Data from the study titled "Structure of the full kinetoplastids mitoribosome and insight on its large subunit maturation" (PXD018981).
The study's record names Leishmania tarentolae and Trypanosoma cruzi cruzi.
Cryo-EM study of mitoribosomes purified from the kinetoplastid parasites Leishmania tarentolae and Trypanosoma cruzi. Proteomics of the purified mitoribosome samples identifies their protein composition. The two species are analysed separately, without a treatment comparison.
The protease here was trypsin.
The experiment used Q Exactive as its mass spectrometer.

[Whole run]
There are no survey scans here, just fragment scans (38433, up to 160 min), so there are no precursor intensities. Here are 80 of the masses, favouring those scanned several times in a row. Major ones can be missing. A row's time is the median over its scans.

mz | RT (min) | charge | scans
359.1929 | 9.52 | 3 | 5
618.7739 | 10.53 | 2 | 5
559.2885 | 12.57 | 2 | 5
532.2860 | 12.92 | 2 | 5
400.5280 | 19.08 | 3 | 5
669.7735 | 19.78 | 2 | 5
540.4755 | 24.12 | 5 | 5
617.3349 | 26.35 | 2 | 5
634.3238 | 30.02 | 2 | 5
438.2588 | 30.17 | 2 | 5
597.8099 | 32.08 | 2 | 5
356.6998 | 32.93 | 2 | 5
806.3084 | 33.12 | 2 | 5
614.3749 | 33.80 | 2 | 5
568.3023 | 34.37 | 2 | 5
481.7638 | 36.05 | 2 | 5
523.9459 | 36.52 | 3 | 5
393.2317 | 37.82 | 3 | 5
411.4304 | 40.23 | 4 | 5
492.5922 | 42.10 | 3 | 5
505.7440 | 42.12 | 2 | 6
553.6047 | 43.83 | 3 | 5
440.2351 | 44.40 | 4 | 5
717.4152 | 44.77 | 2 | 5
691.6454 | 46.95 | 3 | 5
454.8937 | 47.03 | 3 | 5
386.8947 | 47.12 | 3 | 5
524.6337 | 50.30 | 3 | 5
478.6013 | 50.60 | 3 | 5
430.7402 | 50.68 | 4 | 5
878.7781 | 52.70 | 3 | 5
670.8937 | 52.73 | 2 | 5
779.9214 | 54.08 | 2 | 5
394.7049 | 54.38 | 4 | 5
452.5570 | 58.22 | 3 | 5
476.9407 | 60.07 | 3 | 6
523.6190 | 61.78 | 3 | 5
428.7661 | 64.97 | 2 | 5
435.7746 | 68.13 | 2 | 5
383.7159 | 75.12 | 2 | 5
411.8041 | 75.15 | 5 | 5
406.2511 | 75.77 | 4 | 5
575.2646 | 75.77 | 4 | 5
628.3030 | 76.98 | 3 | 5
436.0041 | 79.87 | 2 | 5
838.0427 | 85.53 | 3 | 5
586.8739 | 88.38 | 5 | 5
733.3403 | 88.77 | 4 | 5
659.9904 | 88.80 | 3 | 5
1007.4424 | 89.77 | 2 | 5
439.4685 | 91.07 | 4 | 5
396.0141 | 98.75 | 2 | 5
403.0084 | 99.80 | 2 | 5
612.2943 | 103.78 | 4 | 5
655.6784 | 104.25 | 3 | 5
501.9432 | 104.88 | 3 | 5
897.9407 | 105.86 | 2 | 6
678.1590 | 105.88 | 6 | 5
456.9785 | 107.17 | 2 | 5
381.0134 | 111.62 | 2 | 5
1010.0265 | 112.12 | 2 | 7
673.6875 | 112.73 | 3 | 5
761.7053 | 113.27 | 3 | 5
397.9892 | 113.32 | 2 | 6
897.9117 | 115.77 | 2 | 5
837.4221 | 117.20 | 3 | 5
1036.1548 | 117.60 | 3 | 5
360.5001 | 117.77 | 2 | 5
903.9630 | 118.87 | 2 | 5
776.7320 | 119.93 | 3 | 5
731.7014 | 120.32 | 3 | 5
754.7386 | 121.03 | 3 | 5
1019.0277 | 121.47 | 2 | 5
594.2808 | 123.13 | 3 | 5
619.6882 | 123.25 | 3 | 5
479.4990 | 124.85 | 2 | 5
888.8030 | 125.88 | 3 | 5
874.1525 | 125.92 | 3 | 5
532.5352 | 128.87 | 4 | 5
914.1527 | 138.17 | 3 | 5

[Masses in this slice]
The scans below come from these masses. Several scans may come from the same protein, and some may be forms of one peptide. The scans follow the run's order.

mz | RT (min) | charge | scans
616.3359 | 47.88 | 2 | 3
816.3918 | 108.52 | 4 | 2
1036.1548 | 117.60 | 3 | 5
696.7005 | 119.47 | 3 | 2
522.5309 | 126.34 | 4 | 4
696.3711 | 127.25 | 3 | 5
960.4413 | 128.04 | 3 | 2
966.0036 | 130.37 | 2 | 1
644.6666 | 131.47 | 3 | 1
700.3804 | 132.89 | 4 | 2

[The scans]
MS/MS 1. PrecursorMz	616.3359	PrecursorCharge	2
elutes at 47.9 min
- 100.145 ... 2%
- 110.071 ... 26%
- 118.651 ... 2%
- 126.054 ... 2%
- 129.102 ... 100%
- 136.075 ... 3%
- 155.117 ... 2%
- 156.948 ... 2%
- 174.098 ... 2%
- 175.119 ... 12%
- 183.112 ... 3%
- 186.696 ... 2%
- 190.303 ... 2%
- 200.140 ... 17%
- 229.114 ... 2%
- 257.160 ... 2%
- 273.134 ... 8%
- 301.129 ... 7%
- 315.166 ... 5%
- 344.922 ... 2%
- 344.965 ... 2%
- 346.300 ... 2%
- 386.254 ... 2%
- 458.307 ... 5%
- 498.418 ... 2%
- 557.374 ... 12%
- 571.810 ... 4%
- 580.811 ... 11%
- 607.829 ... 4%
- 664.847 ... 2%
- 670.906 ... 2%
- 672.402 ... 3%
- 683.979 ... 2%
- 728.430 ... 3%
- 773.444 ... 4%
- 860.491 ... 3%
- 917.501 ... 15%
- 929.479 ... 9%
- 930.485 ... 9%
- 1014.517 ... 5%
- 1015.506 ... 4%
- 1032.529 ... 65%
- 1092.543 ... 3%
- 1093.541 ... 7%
Proposed peptide: AKN[Deamidated]GSTDVALVR
Confidence: secure, 99%
Other candidates: none in contention
Peak labels: {"175.119": "y1", "458.307": "y4", "557.374": "y5", "672.402": "y6", "773.444": "y7", "917.501": "y9", "1032.529": "y10", "580.811": "y11²⁺", "200.140": "b2", "315.166": "b3", "257.160": "y2-NH3", "1014.517": "y10-H2O", "1015.506": "y10-NH3", "571.810": "y11-H2O²⁺", "183.112": "b2-NH3"}

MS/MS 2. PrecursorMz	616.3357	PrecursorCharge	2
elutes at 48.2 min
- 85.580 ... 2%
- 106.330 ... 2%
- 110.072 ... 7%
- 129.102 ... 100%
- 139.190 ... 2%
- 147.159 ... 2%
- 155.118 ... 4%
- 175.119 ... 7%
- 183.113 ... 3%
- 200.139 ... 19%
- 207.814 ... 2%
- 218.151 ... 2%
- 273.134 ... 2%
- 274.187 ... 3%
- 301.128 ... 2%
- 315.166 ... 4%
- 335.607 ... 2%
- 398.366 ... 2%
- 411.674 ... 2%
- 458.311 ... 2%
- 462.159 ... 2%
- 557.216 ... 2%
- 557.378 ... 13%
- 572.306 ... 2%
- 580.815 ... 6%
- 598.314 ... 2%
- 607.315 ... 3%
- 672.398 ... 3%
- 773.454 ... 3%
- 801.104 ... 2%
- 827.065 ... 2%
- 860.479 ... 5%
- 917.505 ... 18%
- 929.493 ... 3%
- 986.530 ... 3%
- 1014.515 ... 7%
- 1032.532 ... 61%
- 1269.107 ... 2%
Same precursor as scan 1 and at about the same time. Shared peaks include scan 1's y1, y4, y5, y6, y7, y9, y10 and y11²⁺.
Proposed peptide: AKN[Deamidated]GSTDVALVR
Confidence: secure, 99%
Other candidates: none in contention
Peak labels: {"175.119": "y1", "274.187": "y2", "458.311": "y4", "557.378": "y5", "672.398": "y6", "773.454": "y7", "860.479": "y8", "917.505": "y9", "1032.532": "y10", "580.815": "y11²⁺", "200.139": "b2", "315.166": "b3", "1014.515": "y10-H2O", "572.306": "y11-NH3²⁺", "183.113": "b2-NH3"}

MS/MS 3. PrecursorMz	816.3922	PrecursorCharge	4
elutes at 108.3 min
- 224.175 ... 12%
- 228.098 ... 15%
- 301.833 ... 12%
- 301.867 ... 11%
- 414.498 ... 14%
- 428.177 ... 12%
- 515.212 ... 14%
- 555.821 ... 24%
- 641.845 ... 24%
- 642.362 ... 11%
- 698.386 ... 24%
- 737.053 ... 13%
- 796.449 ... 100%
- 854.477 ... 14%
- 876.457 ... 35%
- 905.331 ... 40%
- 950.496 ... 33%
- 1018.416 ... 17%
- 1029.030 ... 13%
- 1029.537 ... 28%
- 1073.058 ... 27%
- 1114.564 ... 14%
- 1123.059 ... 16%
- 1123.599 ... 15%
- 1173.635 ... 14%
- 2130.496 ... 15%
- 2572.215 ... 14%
Proposed peptide: SPNESSMGDITSGTFC[Carbamidomethyl]PVIGDASVPPEKARR
Confidence: probable, 90%
Other candidates: none in contention
Peak labels: {"555.821": "y10²⁺", "641.845": "y12²⁺", "698.386": "y13²⁺", "796.449": "y15²⁺", "876.457": "y16²⁺", "1029.030": "y19²⁺", "1123.059": "y21²⁺", "428.177": "b4", "515.212": "b5", "905.331": "b9", "1018.416": "b10", "642.362": "y5-NH3", "1114.564": "y21-NH3²⁺", "1029.537": "y19²⁺ iso1"}

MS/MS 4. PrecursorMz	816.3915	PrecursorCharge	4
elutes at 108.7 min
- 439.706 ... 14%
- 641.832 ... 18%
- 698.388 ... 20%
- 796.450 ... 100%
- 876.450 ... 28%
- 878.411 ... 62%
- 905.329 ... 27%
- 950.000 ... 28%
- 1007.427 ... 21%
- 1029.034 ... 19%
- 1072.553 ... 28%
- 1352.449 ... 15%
Same precursor as scan 3 and at about the same time. The peaks in common include that scan's b9, y13²⁺, y15²⁺ and y19²⁺.
Proposed peptide: SPNESSMGDITSGTFC[Carbamidomethyl]PVIGDASVPPEKARR
Confidence: uncertain, 60%
Other candidates: something unlisted - uncertain, 40%
Peak labels: {"698.388": "y13²⁺", "796.450": "y15²⁺", "950.000": "y17²⁺", "1029.034": "y19²⁺", "1072.553": "y20²⁺", "905.329": "b9"}

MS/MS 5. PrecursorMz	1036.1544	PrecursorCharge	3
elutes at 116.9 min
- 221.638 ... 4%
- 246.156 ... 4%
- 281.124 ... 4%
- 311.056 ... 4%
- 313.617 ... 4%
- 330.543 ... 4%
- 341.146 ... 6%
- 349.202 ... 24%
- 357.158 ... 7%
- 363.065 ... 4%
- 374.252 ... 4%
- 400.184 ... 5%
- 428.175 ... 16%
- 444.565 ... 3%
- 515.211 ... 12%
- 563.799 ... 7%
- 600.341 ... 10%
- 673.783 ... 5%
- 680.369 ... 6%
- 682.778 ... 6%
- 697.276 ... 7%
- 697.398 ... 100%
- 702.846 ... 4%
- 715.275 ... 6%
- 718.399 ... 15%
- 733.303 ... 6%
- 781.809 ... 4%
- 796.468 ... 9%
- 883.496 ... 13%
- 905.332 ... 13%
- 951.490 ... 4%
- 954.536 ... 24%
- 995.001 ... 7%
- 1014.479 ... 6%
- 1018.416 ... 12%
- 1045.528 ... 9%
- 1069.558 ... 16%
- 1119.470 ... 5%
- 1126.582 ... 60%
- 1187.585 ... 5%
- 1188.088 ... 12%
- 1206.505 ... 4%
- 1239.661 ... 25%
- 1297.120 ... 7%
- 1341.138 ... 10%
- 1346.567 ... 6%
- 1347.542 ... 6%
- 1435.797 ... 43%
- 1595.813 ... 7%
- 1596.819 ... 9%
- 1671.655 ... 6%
Against scan 3, this peptide measures about 156.10 Da lighter. Recurring here: scan 3's b4, b5, b9 and b10. Moved by the same mass, divided by the ion's charge: scan 3's y12²⁺ to 563.799 (y11²⁺ here), y15²⁺ to 718.399 (y14²⁺ here).
Proposed peptide: SPNESSMGDITSGTFC[Carbamidomethyl]PVIGDASVPPEKAR
Confidence: secure, 99%
Other candidates: none in contention
Peak labels: {"246.156": "y2", "374.252": "y3", "600.341": "y5", "697.398": "y6", "349.202": "y6²⁺", "796.468": "y7", "883.496": "y8", "954.536": "y9", "1069.558": "y10", "1126.582": "y11", "563.799": "y11²⁺", "1239.661": "y12", "1435.797": "y14", "718.399": "y14²⁺", "1595.813": "y15", "1187.585": "y23²⁺", "428.175": "b4", "515.211": "b5", "905.332": "b9", "1018.416": "b10", "1119.470": "b11", "1206.505": "b12", "1671.655": "b16", "680.369": "y6-NH3", "281.124": "b3-H2O", "715.275": "b7-H2O", "1346.567": "b14-H2O", "1347.542": "b14-NH3", "400.184": "a4", "341.146": "PNE internal", "357.158": "C[Carbamidomethyl]PV internal", "1188.088": "y23²⁺ iso1", "1596.819": "y15 iso1"}

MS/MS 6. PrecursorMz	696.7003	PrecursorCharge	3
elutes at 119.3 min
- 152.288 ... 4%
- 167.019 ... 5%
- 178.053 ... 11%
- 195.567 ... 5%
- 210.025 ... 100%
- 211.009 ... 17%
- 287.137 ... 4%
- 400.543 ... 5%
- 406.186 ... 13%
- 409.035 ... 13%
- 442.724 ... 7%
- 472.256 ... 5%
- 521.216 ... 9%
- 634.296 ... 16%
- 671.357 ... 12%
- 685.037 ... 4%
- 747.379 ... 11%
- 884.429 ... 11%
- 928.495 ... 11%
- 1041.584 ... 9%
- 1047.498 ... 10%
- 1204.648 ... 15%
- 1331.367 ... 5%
Proposed peptide: RLVLC[Carbamidomethyl]TGQLYHILN[Deamidated]AC[Carbamidomethyl]R
Confidence: probable, 90%
Other candidates: none in contention
Peak labels: {"406.186": "y3", "521.216": "y4", "634.296": "y5", "747.379": "y6", "442.724": "y7²⁺", "1047.498": "y8", "928.495": "b8", "1041.584": "b9", "1204.648": "b10", "671.357": "b11²⁺"}

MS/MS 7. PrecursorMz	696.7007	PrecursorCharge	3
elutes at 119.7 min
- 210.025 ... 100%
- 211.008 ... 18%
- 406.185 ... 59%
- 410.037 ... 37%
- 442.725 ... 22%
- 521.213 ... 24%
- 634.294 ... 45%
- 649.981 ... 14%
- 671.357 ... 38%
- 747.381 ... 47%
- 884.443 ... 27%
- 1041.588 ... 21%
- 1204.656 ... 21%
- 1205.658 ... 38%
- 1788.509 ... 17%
Same precursor as scan 6 and at about the same time. The peaks in common include that scan's b9, b10, b11²⁺, y3, y4, y5, y6 and y7²⁺.
Proposed peptide: RLVLC[Carbamidomethyl]TGQLYHILN[Deamidated]AC[Carbamidomethyl]R
Confidence: probable, 90%
Other candidates: none in contention
Peak labels: {"406.185": "y3", "521.213": "y4", "634.294": "y5", "747.381": "y6", "884.443": "y7", "442.725": "y7²⁺", "1041.588": "b9", "1204.656": "b10", "671.357": "b11²⁺"}

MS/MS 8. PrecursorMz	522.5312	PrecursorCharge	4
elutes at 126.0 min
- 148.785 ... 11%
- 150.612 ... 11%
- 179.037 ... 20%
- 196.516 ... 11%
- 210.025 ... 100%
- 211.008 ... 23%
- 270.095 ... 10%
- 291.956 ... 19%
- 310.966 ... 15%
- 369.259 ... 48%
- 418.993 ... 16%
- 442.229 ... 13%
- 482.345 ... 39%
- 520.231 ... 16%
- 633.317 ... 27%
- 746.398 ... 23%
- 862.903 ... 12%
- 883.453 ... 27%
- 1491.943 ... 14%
Against scan 6, the neutral mass is about 0.98 Da lighter. Shifted by that mass, divided by the ion's charge: that scan's y4 to 520.231, y5 to 633.317, y6 to 746.398, y7²⁺ to 442.229.
Proposed peptide: RLVLC[Carbamidomethyl]TGQLYHILNAC[Carbamidomethyl]R
Confidence: probable, 90%
Other candidates: none in contention
Peak labels: {"520.231": "y4", "633.317": "y5", "746.398": "y6", "883.453": "y7", "442.229": "y7²⁺", "369.259": "b3", "482.345": "b4"}

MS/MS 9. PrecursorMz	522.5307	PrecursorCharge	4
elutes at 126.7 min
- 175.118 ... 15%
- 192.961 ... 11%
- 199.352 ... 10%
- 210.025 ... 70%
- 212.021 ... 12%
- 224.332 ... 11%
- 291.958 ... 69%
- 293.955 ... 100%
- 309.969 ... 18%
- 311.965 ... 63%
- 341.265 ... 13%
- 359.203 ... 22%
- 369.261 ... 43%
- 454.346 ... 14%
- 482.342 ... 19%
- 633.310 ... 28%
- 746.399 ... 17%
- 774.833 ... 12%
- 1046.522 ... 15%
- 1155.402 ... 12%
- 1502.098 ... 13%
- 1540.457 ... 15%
The same precursor as scan 8. Recurring here: scan 8's b3, b4, y5 and y6.
Proposed peptide: RLVLC[Carbamidomethyl]TGQLYHILNAC[Carbamidomethyl]R
Confidence: probable, 90%
Other candidates: none in contention
Peak labels: {"175.118": "y1", "633.310": "y5", "746.399": "y6", "1046.522": "y8", "369.261": "b3", "482.342": "b4", "341.265": "a3", "454.346": "a4"}

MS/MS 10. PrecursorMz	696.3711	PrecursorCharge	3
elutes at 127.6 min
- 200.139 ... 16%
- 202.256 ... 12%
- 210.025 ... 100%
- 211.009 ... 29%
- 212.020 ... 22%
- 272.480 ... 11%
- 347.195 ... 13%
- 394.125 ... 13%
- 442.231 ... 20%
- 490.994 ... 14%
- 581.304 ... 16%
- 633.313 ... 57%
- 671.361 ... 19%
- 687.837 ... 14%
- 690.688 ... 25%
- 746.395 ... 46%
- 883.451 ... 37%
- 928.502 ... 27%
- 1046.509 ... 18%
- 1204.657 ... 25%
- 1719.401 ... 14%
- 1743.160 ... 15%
Same neutral mass as scan 9, at another charge. Recurring here: that scan's y5, y6 and y8.
Proposed peptide: RLVLC[Carbamidomethyl]TGQLYHILNAC[Carbamidomethyl]R
Confidence: probable, 90%
Other candidates: none in contention
Peak labels: {"633.313": "y5", "746.395": "y6", "883.451": "y7", "442.231": "y7²⁺", "1046.509": "y8", "928.502": "b8", "1204.657": "b10", "671.361": "b11²⁺", "690.688": "precursor-NH3³⁺"}

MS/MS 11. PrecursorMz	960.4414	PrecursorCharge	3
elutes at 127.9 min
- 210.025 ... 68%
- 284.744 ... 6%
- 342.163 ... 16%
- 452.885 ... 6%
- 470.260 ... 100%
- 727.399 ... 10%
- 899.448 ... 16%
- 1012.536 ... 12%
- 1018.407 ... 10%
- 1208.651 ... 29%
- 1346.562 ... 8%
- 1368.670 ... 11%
Compared with scan 5, this peptide measures about 227.14 Da lighter. Recurring here: that scan's b10. Moved by the same mass: scan 5's y6 to 470.260 (y4 here), y9 to 727.399 (y7 here), y11 to 899.448 (y9 here), y12 to 1012.536 (y10 here), y14 to 1208.651 (y12 here).
Proposed peptide: SPNESSMGDITSGTFC[Carbamidomethyl]PVIGDASVPPEK
Confidence: probable, 90%
Other candidates: none in contention
Peak labels: {"470.260": "y4", "727.399": "y7", "899.448": "y9", "1012.536": "y10", "1208.651": "y12", "1368.670": "y13", "1018.407": "b10", "1346.562": "b14-H2O"}

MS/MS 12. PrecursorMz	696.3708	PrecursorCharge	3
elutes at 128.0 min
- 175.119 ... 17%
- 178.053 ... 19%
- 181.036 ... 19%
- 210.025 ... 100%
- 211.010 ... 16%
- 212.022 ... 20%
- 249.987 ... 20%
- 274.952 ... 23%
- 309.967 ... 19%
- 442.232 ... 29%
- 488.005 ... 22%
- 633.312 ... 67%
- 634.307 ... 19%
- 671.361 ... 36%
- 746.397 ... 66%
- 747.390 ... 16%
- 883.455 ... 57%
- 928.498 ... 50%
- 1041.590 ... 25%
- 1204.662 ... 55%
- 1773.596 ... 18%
Same precursor as scan 10 and at about the same time. The peaks in common include scan 10's b8, b10, b11²⁺, y5, y6, y7 and y7²⁺.
Proposed peptide: RLVLC[Carbamidomethyl]TGQLYHILNAC[Carbamidomethyl]R
Confidence: probable, 90%
Other candidates: none in contention
Peak labels: {"175.119": "y1", "633.312": "y5", "746.397": "y6", "883.455": "y7", "442.232": "y7²⁺", "928.498": "b8", "1041.590": "b9", "1204.662": "b10", "671.361": "b11²⁺"}

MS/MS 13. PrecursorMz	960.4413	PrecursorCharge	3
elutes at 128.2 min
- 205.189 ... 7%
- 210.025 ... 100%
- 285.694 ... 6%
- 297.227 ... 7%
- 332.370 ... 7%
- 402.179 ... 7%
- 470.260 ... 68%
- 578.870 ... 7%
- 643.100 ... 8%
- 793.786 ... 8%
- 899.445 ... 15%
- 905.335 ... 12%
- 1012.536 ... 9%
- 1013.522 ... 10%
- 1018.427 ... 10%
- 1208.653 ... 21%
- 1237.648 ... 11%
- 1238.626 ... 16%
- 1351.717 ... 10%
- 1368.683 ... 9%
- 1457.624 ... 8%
The same precursor as scan 11 and at about the same time. The peaks in common include that scan's b10, y4, y9, y10, y12 and y13.
Proposed peptide: SPNESSMGDITSGTFC[Carbamidomethyl]PVIGDASVPPEK
Confidence: probable, 90%
Other candidates: none in contention
Peak labels: {"470.260": "y4", "899.445": "y9", "1012.536": "y10", "1208.653": "y12", "1368.683": "y13", "905.335": "b9", "1018.427": "b10"}

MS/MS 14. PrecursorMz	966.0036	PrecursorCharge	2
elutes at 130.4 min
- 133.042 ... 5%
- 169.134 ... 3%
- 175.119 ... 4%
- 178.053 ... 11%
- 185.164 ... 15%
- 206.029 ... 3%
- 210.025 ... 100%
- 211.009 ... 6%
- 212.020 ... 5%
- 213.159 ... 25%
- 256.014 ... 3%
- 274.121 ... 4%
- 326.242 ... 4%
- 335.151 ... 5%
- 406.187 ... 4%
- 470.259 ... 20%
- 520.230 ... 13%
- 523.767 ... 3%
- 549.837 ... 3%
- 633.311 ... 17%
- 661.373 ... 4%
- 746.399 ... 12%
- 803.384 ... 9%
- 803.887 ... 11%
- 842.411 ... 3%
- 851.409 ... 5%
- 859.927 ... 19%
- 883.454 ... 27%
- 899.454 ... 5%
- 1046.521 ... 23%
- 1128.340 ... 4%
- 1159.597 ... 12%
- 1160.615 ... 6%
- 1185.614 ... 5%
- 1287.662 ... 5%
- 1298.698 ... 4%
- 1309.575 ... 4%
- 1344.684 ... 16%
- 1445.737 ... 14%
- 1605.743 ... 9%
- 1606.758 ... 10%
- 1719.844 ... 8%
Relative to scan 12, the neutral mass is about 156.10 Da lighter. The peaks in common include scan 12's y1, y5, y6 and y7.
Proposed peptide: LVLC[Carbamidomethyl]TGQLYHILNAC[Carbamidomethyl]R
Confidence: secure, 99%
Other candidates: none in contention
Peak labels: {"175.119": "y1", "335.151": "y2", "406.187": "y3", "520.230": "y4", "633.311": "y5", "746.399": "y6", "883.454": "y7", "1046.521": "y8", "523.767": "y8²⁺", "1159.597": "y9", "1287.662": "y10", "1344.684": "y11", "1445.737": "y12", "1605.743": "y13", "803.384": "y13²⁺", "859.927": "y14²⁺", "213.159": "b2", "326.242": "b3", "1185.614": "b10", "1298.698": "b11", "851.409": "y14-NH3²⁺", "185.164": "a2", "274.121": "LC[Carbamidomethyl] internal", "133.042": "imm(C(cam))", "803.887": "y13²⁺ iso1", "1606.758": "y13 iso1"}

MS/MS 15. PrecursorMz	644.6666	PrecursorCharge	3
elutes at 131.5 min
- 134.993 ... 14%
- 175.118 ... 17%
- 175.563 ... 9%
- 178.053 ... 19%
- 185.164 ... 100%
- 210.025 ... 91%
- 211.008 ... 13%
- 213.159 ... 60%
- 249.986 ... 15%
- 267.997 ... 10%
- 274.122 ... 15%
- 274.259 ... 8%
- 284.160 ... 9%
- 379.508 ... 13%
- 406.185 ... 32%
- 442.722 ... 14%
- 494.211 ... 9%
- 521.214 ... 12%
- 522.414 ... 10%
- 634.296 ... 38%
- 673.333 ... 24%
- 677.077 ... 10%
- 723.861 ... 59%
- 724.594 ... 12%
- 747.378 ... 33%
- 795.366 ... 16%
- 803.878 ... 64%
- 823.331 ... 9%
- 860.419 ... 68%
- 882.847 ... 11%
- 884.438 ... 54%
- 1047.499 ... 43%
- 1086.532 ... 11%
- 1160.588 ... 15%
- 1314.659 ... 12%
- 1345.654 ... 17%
Against scan 14, the neutral mass is about 0.99 Da heavier. Recurring here: scan 14's b2, y1 and y3. Shifted by that mass: scan 14's y4 to 521.214, y5 to 634.296, y6 to 747.378, y7 to 884.438, y8 to 1047.499.
Proposed peptide: LVLC[Carbamidomethyl]TGQLYHILN[Deamidated]AC[Carbamidomethyl]R
Confidence: secure, 99%
Other candidates: none in contention
Peak labels: {"175.118": "y1", "406.185": "y3", "521.214": "y4", "634.296": "y5", "747.378": "y6", "884.438": "y7", "442.722": "y7²⁺", "1047.499": "y8", "1160.588": "y9", "1345.654": "y11", "673.333": "y11²⁺", "723.861": "y12²⁺", "803.878": "y13²⁺", "860.419": "y14²⁺", "213.159": "b2", "795.366": "y13-NH3²⁺", "185.164": "a2", "274.122": "LC[Carbamidomethyl] internal"}

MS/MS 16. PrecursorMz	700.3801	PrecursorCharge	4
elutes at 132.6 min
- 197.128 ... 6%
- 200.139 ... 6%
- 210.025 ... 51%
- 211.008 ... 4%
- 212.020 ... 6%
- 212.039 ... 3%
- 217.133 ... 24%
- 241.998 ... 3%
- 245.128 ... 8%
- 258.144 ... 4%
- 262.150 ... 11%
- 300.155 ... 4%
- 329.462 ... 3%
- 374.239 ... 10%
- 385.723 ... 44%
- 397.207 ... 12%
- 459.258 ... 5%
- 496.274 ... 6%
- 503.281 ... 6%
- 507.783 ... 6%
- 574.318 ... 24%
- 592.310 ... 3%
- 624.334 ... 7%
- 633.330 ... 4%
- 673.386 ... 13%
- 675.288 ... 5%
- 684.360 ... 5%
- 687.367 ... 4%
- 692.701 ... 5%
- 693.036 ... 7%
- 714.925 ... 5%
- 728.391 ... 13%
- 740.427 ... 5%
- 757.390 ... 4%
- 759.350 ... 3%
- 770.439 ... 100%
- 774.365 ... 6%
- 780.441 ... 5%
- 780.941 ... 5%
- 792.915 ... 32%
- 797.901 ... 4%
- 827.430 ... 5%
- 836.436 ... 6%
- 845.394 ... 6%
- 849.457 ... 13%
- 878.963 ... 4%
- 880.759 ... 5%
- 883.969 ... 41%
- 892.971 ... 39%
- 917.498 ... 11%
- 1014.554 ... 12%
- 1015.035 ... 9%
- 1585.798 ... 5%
Proposed peptide: AKN[Deamidated]GSTDVALVRIEELSPFPVAEVQK
Confidence: probable, 90%
Other candidates: none in contention
Peak labels: {"374.239": "y3", "503.281": "y4", "574.318": "y5", "673.386": "y6", "770.439": "y7", "385.723": "y7²⁺", "917.498": "y8", "459.258": "y8²⁺", "1014.554": "y9", "507.783": "y9²⁺", "200.139": "b2", "675.288": "b7", "774.365": "b8", "845.394": "b9", "728.391": "b14²⁺", "792.915": "b15²⁺", "849.457": "b16²⁺", "892.971": "b17²⁺", "1015.035": "b19²⁺", "258.144": "y2-NH3", "883.969": "b17-H2O²⁺", "197.128": "PV internal", "217.133": "PF-CO internal", "245.128": "PF internal", "300.155": "VAE internal", "397.207": "PVAE internal", "496.274": "PVAEV internal", "624.334": "PVAEVQ internal"}

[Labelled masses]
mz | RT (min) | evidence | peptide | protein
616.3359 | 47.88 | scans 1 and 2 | AKN[Deamidated]GSTDVALVR | oxoglutarate dehydrogenase (succinyl-transferring) (A0A2V2WJP5)
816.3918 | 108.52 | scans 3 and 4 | SPNESSMGDITSGTFC[Carbamidomethyl]PVIGDASVPPEKARR | oxoglutarate dehydrogenase (succinyl-transferring) (A0A2V2WJP5)
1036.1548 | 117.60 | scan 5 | SPNESSMGDITSGTFC[Carbamidomethyl]PVIGDASVPPEKAR | oxoglutarate dehydrogenase (succinyl-transferring) (A0A2V2WJP5)
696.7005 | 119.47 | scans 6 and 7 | RLVLC[Carbamidomethyl]TGQLYHILN[Deamidated]AC[Carbamidomethyl]R | oxoglutarate dehydrogenase (succinyl-transferring) (A0A2V2WJP5)
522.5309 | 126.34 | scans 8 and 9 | RLVLC[Carbamidomethyl]TGQLYHILNAC[Carbamidomethyl]R | oxoglutarate dehydrogenase (succinyl-transferring) (A0A2V2WJP5)
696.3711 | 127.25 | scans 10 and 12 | RLVLC[Carbamidomethyl]TGQLYHILNAC[Carbamidomethyl]R | oxoglutarate dehydrogenase (succinyl-transferring) (A0A2V2WJP5)
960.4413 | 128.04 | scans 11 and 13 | SPNESSMGDITSGTFC[Carbamidomethyl]PVIGDASVPPEK | oxoglutarate dehydrogenase (succinyl-transferring) (A0A2V2WJP5)
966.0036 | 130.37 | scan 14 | LVLC[Carbamidomethyl]TGQLYHILNAC[Carbamidomethyl]R | oxoglutarate dehydrogenase (succinyl-transferring) (A0A2V2WJP5)
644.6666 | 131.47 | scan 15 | LVLC[Carbamidomethyl]TGQLYHILN[Deamidated]AC[Carbamidomethyl]R | oxoglutarate dehydrogenase (succinyl-transferring) (A0A2V2WJP5)
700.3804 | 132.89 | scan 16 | AKN[Deamidated]GSTDVALVRIEELSPFPVAEVQK | oxoglutarate dehydrogenase (succinyl-transferring) (A0A2V2WJP5)

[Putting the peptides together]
- Scans 1, 2, 3, 5, 6, 7, 8, 9, 10, 11, 12, 13, 14, 15 and 16: 7 peptides of oxoglutarate dehydrogenase (succinyl-transferring) (C3747_85g203, A0A2V2WJP5, Trypanosoma cruzi). These scans cover residues 862-934 of its 1006 residues. Scan 4 may belong here too.